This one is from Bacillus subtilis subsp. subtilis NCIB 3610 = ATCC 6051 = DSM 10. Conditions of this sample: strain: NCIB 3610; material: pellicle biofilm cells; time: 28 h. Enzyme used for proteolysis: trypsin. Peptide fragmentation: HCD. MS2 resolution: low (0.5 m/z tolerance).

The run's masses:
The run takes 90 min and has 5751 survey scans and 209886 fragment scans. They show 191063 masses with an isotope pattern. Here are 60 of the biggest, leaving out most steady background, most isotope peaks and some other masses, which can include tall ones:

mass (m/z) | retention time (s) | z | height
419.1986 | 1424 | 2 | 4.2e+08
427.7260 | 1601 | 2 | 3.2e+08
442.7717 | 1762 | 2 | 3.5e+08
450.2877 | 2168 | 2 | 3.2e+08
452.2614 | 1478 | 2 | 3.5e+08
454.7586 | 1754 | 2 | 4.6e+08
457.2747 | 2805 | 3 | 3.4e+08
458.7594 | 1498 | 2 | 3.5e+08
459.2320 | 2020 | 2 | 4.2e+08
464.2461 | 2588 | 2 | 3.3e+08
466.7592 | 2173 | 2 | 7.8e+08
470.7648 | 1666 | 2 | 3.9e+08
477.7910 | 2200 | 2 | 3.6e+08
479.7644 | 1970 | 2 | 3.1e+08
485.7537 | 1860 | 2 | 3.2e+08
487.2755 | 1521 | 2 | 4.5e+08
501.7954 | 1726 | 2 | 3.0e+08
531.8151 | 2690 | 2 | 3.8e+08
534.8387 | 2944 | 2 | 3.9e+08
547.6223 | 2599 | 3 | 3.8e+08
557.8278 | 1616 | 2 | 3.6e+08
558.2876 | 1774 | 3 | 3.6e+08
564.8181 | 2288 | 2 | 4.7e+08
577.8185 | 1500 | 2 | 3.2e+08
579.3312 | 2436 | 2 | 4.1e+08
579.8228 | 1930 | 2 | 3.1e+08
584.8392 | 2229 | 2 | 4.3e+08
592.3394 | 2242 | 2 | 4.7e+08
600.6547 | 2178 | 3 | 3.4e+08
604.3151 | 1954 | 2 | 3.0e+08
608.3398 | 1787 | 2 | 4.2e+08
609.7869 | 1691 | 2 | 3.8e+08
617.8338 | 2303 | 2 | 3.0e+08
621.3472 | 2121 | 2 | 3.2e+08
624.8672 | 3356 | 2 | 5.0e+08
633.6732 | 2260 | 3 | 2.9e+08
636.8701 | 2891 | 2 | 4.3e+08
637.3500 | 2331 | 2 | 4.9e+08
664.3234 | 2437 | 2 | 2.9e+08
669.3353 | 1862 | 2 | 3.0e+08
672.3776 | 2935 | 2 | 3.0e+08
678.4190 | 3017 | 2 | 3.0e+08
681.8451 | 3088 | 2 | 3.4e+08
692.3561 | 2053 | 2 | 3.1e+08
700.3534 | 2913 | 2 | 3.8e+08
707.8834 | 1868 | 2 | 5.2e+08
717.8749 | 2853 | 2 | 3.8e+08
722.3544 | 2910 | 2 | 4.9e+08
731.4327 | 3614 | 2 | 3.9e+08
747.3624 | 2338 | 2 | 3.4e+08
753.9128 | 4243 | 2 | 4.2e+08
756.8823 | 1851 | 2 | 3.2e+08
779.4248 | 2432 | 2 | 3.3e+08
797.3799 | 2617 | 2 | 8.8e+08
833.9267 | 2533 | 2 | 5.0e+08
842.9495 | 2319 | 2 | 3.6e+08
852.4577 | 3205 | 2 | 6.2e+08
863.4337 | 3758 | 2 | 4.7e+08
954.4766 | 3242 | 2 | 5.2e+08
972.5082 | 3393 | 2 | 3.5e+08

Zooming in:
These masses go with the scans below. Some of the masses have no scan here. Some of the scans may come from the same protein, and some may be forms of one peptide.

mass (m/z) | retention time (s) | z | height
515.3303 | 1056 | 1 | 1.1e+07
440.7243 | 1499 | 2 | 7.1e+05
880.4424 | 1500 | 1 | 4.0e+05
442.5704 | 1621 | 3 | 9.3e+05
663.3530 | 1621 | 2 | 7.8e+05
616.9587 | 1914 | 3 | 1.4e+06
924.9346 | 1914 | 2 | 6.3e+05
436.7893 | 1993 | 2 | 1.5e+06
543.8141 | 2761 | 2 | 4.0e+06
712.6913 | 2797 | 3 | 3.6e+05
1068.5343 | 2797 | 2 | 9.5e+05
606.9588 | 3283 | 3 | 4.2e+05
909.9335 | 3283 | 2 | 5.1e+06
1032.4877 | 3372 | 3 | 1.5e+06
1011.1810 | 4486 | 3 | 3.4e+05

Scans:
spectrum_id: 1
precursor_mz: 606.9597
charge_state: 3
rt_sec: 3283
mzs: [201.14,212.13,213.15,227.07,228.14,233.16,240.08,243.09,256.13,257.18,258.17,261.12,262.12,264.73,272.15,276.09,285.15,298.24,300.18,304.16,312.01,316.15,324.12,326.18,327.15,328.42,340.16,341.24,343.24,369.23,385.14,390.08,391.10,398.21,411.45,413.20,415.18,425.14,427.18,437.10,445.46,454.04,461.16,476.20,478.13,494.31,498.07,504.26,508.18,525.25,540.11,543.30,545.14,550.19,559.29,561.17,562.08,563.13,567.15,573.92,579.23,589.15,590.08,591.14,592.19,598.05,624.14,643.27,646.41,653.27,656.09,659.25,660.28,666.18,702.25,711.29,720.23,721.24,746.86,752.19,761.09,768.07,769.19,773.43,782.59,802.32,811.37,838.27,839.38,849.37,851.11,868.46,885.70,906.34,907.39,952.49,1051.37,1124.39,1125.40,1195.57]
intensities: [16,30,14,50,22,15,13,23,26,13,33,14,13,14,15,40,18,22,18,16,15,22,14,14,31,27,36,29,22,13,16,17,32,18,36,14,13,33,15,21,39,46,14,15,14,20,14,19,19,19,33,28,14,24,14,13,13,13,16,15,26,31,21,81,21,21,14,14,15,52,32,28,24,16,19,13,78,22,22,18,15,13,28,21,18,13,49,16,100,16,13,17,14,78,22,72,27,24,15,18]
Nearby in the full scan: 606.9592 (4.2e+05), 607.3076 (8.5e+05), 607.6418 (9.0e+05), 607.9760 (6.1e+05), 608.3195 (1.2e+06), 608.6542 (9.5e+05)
Top candidate: GINPEIASMWESLDEK
Probability: 0.99
Runners-up: nothing close
Source protein: Uncharacterized HTH-type transcriptional regulator YdeE (ydeE, P96662)
Labelled peaks: 276.09 = y2, 285.15 = b3, 391.10 = y3, 504.26 = y4, 550.19 = b10 2+, 591.14 = y5, 592.19 = y5 isotope, 702.25 = y6-H2O, 720.23 = y6, 721.24 = y6 isotope, 768.07 = y13 2+, 906.34 = y7, 907.39 = y7 isotope, 1124.39 = y9, 1125.40 = y9 isotope

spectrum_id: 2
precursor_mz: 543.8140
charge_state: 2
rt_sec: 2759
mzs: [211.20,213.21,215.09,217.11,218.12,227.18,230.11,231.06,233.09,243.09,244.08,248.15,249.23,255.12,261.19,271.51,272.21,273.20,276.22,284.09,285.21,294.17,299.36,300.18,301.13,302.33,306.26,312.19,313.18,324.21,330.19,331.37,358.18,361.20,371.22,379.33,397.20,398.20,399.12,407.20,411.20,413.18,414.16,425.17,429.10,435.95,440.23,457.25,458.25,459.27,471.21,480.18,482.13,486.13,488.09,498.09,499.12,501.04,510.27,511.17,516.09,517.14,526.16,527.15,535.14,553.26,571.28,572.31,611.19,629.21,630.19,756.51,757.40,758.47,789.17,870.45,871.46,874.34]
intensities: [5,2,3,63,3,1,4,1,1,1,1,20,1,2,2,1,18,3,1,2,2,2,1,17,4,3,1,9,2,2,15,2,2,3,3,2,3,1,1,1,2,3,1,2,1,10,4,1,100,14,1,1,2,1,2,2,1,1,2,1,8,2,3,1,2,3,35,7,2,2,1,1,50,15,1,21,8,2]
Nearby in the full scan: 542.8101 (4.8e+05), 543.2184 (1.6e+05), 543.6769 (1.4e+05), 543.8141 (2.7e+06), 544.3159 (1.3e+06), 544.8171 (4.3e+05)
Top candidate: SEIWIPITK
Probability: 0.99
Runners-up: nothing close
Source protein: Uncharacterized HTH-type transcriptional regulator YdeE (ydeE, P96662)
Labelled peaks: 217.11 = b2, 230.11 = y2-H2O, 248.15 = y2, 312.19 = b3-H2O, 330.19 = b3, 361.20 = y3, 435.95 = y7 2+, 440.23 = y4-H2O, 458.25 = y4, 459.27 = y4 isotope, 498.09 = b4-H2O, 516.09 = b4, 517.14 = b4 isotope, 553.26 = y5-H2O, 571.28 = y5, 572.31 = y5 isotope, 611.19 = b5-H2O, 757.40 = y6, 758.47 = y6 isotope, 870.45 = y7, 871.46 = y7 isotope

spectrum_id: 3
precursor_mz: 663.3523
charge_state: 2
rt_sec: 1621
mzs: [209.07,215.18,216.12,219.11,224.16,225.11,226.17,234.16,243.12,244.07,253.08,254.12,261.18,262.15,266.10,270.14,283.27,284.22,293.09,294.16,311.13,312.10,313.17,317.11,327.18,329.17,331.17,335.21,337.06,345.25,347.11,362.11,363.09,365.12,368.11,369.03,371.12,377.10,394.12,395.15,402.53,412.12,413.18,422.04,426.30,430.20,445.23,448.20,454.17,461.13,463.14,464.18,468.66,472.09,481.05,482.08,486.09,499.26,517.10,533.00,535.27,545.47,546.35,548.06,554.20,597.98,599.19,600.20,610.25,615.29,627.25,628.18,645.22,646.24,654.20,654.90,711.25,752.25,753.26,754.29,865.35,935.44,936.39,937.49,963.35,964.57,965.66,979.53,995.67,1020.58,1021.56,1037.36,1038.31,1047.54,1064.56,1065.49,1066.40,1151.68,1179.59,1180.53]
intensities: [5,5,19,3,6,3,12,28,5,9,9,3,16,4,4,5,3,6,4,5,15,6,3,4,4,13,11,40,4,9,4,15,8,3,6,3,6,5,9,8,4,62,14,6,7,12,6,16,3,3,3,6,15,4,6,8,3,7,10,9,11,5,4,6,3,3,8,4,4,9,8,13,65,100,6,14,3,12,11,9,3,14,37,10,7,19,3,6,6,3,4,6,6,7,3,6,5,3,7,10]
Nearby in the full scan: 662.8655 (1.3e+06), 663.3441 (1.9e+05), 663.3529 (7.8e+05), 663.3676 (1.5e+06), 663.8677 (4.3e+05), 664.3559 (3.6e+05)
Top candidate: AFQNLHGINPSK
Probability: 0.99
Runners-up: nothing close
Source protein: Uncharacterized HTH-type transcriptional regulator YdeE (ydeE, P96662)
Labelled peaks: 216.12 = y2-H2O, 219.11 = b2, 234.16 = y2, 329.17 = b3-H2O, 331.17 = y3, 347.11 = b3, 445.23 = y4, 461.13 = b4, 615.29 = y6, 711.25 = b6, 752.25 = y7, 979.53 = y9, 995.67 = b9, 1179.59 = b11

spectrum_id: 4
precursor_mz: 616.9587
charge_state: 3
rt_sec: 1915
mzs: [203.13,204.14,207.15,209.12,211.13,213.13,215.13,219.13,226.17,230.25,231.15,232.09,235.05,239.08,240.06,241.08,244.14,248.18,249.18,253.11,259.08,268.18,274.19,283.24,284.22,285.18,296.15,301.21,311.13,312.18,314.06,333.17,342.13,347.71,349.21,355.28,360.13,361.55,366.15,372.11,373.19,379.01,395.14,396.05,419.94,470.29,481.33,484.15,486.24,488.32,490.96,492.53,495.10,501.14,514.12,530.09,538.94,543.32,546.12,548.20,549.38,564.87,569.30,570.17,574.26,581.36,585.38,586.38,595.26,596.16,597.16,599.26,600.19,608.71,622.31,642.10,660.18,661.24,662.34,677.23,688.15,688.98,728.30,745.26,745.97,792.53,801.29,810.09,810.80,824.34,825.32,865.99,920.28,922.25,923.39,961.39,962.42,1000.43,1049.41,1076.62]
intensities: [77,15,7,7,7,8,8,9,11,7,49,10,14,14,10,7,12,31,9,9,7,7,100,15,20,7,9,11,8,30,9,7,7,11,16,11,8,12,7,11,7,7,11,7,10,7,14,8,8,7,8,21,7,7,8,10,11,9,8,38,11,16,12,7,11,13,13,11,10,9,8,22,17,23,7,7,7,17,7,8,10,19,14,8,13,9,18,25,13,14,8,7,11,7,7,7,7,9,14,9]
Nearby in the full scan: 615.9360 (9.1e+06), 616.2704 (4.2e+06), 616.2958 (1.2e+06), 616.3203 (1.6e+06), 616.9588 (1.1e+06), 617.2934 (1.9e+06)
Top candidate: TEENGELDHYIGAATTK
Probability: 0.99
Runners-up: nothing close
Source protein: Uncharacterized HTH-type transcriptional regulator YdeE (ydeE, P96662)
Labelled peaks: 203.13 = a2, 213.13 = b2-H2O, 231.15 = b2, 248.18 = y2, 342.13 = b3-H2O, 349.21 = y3, 360.13 = b3, 481.33 = y9 2+, 514.12 = b5-NH3, 538.94 = y10 2+, 548.20 = y6, 549.38 = y6 isotope, 660.18 = b6, 661.24 = y7, 662.34 = y7 isotope, 810.09 = y15 2+, 824.34 = y8, 825.32 = y8 isotope, 961.39 = y9, 1076.62 = y10

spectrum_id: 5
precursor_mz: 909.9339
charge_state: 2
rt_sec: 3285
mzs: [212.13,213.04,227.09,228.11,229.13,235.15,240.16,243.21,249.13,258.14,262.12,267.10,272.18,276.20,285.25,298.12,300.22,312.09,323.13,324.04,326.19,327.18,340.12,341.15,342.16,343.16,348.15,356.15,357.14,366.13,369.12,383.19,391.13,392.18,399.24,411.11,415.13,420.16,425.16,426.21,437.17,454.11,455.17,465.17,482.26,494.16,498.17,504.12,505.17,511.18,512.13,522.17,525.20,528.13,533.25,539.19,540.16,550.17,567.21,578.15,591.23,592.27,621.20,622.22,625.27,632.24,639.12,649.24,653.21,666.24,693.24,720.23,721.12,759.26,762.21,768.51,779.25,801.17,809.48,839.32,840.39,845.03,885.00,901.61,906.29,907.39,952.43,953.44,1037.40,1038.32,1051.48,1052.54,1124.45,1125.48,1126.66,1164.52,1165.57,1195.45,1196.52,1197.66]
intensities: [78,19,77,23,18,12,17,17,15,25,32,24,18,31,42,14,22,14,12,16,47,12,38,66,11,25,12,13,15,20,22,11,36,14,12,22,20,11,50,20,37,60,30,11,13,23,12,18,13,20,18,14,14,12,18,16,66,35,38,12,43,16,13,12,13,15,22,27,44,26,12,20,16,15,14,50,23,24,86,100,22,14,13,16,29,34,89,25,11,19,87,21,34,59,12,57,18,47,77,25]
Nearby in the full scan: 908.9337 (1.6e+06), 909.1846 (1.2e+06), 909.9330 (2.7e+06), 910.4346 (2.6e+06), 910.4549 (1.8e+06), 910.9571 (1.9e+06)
The same neutral mass as scan 1, at another charge and at about the same time. The peaks in common include scan 1's b3, y2, y3, y4, y5, y6, y7 and y9.
Top candidate: GINPEIASMWESLDEK
Probability: 0.90
Runners-up: nothing close
Source protein: Uncharacterized HTH-type transcriptional regulator YdeE (ydeE, P96662)
Labelled peaks: 258.14 = y2-H2O, 267.10 = b3-H2O, 276.20 = y2, 285.25 = b3, 391.13 = y3, 494.16 = b5-NH3, 504.12 = y4, 511.18 = b5, 591.23 = y5, 592.27 = y5 isotope, 720.23 = y6, 906.29 = y7, 1037.40 = y8, 1124.45 = y9, 1195.45 = y10

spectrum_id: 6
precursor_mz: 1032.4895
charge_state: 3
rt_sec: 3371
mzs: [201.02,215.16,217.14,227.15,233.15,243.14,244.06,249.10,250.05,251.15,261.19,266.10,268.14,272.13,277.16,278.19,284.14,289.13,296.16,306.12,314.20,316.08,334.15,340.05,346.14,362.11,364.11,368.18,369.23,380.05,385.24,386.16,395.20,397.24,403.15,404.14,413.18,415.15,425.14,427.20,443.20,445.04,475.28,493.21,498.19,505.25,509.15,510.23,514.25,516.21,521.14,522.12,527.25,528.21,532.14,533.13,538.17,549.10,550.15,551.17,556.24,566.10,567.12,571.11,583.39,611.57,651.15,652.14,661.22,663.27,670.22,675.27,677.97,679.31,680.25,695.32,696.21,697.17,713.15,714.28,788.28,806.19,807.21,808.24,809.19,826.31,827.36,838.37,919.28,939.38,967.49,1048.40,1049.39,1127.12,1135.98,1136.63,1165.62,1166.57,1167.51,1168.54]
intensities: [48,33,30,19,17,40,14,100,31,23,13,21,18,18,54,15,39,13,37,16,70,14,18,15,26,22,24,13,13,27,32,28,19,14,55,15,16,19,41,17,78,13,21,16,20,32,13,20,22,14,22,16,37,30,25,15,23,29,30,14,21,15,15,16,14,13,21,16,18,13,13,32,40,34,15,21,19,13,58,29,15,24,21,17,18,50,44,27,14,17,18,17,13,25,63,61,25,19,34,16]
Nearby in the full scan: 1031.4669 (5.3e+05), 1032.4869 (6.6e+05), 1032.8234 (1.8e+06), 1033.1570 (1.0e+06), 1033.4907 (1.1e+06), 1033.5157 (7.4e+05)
Top candidate: IYSEWFPSSNYEQIEGPEILWNEHK
Probability: 0.99
Runners-up: nothing close
Source protein: Uncharacterized HTH-type transcriptional regulator YdeE (ydeE, P96662)
Labelled peaks: 249.10 = a2, 266.10 = y2-H2O, 277.16 = b2, 284.14 = y2, 346.14 = b3-H2O, 364.11 = b3, 395.20 = y3-H2O, 413.18 = y3, 493.21 = b4, 510.23 = y4-NH3, 527.25 = y4, 583.39 = y9 2+, 679.31 = b5, 680.25 = b5 isotope, 695.32 = y5-H2O, 826.31 = b6 or y6, 939.38 = y7, 1135.98 = y19 2+ or b19 2+, 1165.62 = y9, 1166.57 = y9 isotope

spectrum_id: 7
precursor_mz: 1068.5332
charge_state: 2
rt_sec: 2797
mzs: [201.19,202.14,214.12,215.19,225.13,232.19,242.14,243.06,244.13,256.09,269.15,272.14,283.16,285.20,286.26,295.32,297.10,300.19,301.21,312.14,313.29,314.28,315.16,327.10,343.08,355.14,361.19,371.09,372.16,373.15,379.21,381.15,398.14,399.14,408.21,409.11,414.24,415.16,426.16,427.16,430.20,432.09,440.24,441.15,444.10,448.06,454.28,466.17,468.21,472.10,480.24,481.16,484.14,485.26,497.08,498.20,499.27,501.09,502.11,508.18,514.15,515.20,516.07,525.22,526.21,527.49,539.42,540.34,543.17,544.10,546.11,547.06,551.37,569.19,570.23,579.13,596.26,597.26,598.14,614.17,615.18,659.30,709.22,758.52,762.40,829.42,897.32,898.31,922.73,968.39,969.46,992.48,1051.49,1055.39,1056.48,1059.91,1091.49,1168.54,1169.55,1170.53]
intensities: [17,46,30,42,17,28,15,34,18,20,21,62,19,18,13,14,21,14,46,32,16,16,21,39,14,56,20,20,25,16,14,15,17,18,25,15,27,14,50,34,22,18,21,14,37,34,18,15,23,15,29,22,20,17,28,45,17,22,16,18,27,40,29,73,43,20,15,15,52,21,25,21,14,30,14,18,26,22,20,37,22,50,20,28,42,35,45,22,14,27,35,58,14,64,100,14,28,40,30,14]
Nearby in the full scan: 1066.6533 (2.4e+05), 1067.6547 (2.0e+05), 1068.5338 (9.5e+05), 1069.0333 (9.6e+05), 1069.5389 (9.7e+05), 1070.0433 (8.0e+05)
Top candidate: ELSNVAPSGLISASTNFSEGR
Probability: 0.99
Runners-up: nothing close
Source protein: Uncharacterized HTH-type transcriptional regulator YdeE (ydeE, P96662)
Labelled peaks: 215.19 = a2, 225.13 = b2-H2O, 232.19 = y2, 243.06 = b2, 312.14 = b3-H2O, 343.08 = y3-H2O, 361.19 = y3, 426.16 = b4-H2O, 444.10 = b4, 448.06 = y4, 515.20 = a5, 525.22 = b5-H2O, 543.17 = b5, 544.10 = b5 isotope, 596.26 = b6-H2O, 614.17 = b6, 709.22 = y6, 897.32 = y8, 898.31 = y8 isotope, 968.39 = y9 or b10, 1055.39 = y10, 1168.54 = y11 or b12

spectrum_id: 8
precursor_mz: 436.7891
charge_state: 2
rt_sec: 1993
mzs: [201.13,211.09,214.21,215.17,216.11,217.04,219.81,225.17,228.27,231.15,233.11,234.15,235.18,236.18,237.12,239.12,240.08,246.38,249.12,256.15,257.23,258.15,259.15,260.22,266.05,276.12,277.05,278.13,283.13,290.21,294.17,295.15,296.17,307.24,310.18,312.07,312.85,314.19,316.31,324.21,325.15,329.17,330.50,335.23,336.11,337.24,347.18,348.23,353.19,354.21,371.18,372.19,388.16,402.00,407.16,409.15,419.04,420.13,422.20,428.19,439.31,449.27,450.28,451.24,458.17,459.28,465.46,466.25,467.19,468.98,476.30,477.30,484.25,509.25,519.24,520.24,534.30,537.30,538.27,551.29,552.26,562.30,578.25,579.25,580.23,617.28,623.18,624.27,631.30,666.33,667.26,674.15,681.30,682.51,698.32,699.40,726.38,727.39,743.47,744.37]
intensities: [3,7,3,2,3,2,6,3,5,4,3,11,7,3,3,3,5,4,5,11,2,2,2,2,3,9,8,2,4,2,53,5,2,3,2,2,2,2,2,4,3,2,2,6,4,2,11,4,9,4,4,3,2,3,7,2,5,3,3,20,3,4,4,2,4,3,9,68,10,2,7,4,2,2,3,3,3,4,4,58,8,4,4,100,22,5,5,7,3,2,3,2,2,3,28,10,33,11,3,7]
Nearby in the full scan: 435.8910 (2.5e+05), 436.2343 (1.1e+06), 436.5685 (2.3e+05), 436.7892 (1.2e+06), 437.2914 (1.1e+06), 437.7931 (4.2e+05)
Top candidate: RVPIIFK
Probability: 0.99
Runners-up: nothing close
Source protein: Uncharacterized HTH-type transcriptional regulator YdeE (ydeE, P96662)
Labelled peaks: 239.12 = b2-NH3, 256.15 = b2, 276.12 = y2-H2O, 294.17 = y2, 353.19 = b3, 407.16 = y3, 449.27 = b4-NH3, 466.25 = b4, 467.19 = b4 isotope, 562.30 = b5-NH3, 579.25 = b5, 580.23 = b5 isotope, 726.38 = b6, 727.39 = b6 isotope

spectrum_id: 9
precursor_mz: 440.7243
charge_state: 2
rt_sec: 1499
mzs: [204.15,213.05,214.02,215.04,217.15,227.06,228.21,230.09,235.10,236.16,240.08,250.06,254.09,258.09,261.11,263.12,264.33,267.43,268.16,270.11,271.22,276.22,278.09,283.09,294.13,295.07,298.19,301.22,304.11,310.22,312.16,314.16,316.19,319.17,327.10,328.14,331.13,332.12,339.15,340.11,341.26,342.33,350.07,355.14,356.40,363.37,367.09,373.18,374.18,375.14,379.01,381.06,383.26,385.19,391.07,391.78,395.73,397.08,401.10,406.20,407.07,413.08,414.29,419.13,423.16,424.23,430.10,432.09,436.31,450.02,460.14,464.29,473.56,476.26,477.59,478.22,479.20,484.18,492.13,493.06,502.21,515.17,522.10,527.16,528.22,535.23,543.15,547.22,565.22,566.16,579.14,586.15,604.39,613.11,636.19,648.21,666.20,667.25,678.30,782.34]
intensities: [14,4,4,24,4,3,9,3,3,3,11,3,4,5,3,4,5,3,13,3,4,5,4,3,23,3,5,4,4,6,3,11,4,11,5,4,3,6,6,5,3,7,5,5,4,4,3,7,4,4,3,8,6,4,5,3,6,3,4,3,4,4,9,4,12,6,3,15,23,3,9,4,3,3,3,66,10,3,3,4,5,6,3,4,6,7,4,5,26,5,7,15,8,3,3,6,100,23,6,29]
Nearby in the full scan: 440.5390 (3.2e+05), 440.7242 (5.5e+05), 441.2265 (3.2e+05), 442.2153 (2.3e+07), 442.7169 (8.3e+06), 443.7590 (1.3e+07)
Top candidate: DVTSPSFK
Probability: 0.99
Runners-up: nothing close
Source protein: Uncharacterized HTH-type transcriptional regulator YdeE (ydeE, P96662)
Labelled peaks: 215.04 = b2, 240.08 = y4 2+, 294.13 = y2, 381.06 = y3, 478.22 = y4, 479.20 = y4 isotope, 547.22 = y5-H2O, 565.22 = y5, 566.16 = y5 isotope, 666.20 = y6, 667.25 = y6 isotope

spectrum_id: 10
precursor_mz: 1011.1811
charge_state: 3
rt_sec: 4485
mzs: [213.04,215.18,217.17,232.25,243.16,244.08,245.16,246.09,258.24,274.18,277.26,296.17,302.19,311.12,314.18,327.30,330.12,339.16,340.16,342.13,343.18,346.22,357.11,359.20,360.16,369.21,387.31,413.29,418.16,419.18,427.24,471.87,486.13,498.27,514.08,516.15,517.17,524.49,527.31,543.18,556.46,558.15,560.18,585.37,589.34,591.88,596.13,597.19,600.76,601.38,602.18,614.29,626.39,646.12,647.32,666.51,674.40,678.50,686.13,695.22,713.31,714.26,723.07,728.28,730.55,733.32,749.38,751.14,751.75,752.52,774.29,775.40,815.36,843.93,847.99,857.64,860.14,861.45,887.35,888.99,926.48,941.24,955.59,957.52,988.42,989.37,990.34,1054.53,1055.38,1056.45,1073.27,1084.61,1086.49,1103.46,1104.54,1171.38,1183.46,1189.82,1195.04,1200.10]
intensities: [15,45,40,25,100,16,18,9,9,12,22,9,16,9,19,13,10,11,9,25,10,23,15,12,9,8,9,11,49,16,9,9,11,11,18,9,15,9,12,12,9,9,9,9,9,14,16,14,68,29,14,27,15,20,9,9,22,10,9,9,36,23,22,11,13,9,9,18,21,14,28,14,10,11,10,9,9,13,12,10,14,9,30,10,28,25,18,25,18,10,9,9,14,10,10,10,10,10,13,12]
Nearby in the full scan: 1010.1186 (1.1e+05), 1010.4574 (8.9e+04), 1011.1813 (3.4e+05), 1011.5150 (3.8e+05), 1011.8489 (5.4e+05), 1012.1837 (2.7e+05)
Top candidate: LEVPASTWAVFESIGPFPDTLQEVWGR
Probability: 0.99
Runners-up: nothing close
Source protein: Uncharacterized HTH-type transcriptional regulator YdeE (ydeE, P96662)
Labelled peaks: 215.18 = a2, 232.25 = y2, 243.16 = b2, 314.18 = a3, 342.13 = b3, 418.16 = y3, 419.18 = y3 isotope, 517.17 = y4, 600.76 = y10 2+, 646.12 = y5, 647.32 = y5 isotope, 774.29 = y6, 775.40 = y6 isotope, 887.35 = y7, 955.59 = b9, 988.42 = y8, 1054.53 = b10, 1055.38 = b10 isotope, 1073.27 = b20 2+, 1103.46 = y9

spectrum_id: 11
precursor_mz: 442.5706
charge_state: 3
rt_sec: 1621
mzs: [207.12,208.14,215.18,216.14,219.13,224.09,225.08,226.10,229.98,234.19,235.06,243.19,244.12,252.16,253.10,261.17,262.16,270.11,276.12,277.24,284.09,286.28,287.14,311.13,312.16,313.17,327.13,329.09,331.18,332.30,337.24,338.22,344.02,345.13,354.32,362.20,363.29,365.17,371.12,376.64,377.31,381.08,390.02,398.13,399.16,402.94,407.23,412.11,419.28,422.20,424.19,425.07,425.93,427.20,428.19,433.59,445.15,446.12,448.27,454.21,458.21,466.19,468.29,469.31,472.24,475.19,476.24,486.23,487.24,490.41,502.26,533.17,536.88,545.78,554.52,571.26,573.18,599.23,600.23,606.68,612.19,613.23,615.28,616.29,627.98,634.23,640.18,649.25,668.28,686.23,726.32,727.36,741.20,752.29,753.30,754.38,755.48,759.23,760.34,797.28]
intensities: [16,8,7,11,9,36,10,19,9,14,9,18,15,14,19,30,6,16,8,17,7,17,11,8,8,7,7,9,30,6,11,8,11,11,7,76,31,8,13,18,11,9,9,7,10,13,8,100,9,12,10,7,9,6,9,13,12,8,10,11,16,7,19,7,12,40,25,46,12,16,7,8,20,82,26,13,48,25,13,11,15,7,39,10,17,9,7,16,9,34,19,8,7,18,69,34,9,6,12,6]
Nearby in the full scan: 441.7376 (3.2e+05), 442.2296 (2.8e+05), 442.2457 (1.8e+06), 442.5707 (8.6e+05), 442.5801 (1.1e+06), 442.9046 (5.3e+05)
Same neutral mass as scan 3, at another charge and at about the same time. The peaks in common include scan 3's b2, y2, y3, y4, y6 and y7.
Top candidate: AFQNLHGINPSK
Probability: 0.99
Runners-up: nothing close
Source protein: Uncharacterized HTH-type transcriptional regulator YdeE (ydeE, P96662)
Labelled peaks: 219.13 = b2, 234.19 = y2, 331.18 = y3, 376.64 = y7 2+, 427.20 = y4-H2O, 445.15 = y4, 490.41 = y9 2+, 554.52 = y10 2+, 615.28 = y6, 616.29 = y6 isotope, 627.98 = y11 2+, 752.29 = y7

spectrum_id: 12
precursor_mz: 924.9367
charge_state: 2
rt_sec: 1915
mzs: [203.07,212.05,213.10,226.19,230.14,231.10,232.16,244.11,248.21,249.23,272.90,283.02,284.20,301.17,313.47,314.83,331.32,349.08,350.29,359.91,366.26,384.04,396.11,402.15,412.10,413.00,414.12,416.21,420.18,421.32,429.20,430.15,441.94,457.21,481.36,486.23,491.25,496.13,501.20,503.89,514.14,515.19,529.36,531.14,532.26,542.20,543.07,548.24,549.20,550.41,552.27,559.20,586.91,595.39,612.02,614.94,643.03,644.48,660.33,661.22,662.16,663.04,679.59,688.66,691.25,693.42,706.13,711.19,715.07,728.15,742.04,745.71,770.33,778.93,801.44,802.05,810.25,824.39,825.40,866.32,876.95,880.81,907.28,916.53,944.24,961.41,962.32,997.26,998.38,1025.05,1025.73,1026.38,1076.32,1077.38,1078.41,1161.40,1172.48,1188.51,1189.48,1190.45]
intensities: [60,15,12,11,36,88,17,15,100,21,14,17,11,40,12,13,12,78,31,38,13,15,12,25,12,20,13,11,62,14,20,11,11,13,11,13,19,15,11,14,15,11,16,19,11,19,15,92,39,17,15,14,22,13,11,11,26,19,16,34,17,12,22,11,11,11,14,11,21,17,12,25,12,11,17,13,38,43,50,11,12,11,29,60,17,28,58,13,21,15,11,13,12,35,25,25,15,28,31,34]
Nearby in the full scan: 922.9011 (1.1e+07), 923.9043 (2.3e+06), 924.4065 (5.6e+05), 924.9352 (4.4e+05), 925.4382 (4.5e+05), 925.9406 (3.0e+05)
The same neutral mass as scan 4, at another charge and at about the same time. The peaks in common include that scan's y3, y6, y7, y8, y9, y9 2+, y10 and y15 2+.
Top candidate: TEENGELDHYIGAATTK
Probability: 0.99
Runners-up: nothing close
Source protein: Uncharacterized HTH-type transcriptional regulator YdeE (ydeE, P96662)
Labelled peaks: 203.07 = a2, 231.10 = b2, 248.21 = y2, 349.08 = y3, 359.91 = b3, 402.15 = y4-H2O, 420.18 = y4, 421.32 = y4 isotope, 457.21 = b4-NH3, 481.36 = y9 2+, 491.25 = y5, 514.14 = b5-NH3, 531.14 = b5, 548.24 = y6, 549.20 = y6 isotope, 660.33 = b6, 661.22 = y7, 662.16 = y7 isotope, 810.25 = y15 2+, 824.39 = y8, 961.41 = y9, 1076.32 = y10, 1188.51 = b10, 1189.48 = y11

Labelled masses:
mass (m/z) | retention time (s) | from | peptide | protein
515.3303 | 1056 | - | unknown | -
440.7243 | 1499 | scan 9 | DVTSPSFK | ydeE
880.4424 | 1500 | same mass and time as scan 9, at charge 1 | DVTSPSFK | ydeE
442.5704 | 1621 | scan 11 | AFQNLHGINPSK | ydeE
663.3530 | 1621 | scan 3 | AFQNLHGINPSK | ydeE
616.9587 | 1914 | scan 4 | TEENGELDHYIGAATTK | ydeE
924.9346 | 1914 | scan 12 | TEENGELDHYIGAATTK | ydeE
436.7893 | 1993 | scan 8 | RVPIIFK | ydeE
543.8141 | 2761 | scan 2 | SEIWIPITK | ydeE
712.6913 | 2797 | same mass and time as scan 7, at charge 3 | ELSNVAPSGLISASTNFSEGR | ydeE
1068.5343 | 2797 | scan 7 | ELSNVAPSGLISASTNFSEGR | ydeE
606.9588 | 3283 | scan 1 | GINPEIASMWESLDEK | ydeE
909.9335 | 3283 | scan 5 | GINPEIASMWESLDEK | ydeE
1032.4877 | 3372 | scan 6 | IYSEWFPSSNYEQIEGPEILWNEHK | ydeE
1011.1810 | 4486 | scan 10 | LEVPASTWAVFESIGPFPDTLQEVWGR | ydeE

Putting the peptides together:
- Scans 1, 2, 3, 4, 5, 6, 7, 8, 9, 10, 11 and 12: 9 peptides of Uncharacterized HTH-type transcriptional regulator YdeE (ydeE, P96662). These scans cover residues 91-102, 146-168, 175-212 and 221-289 of its 290 residues.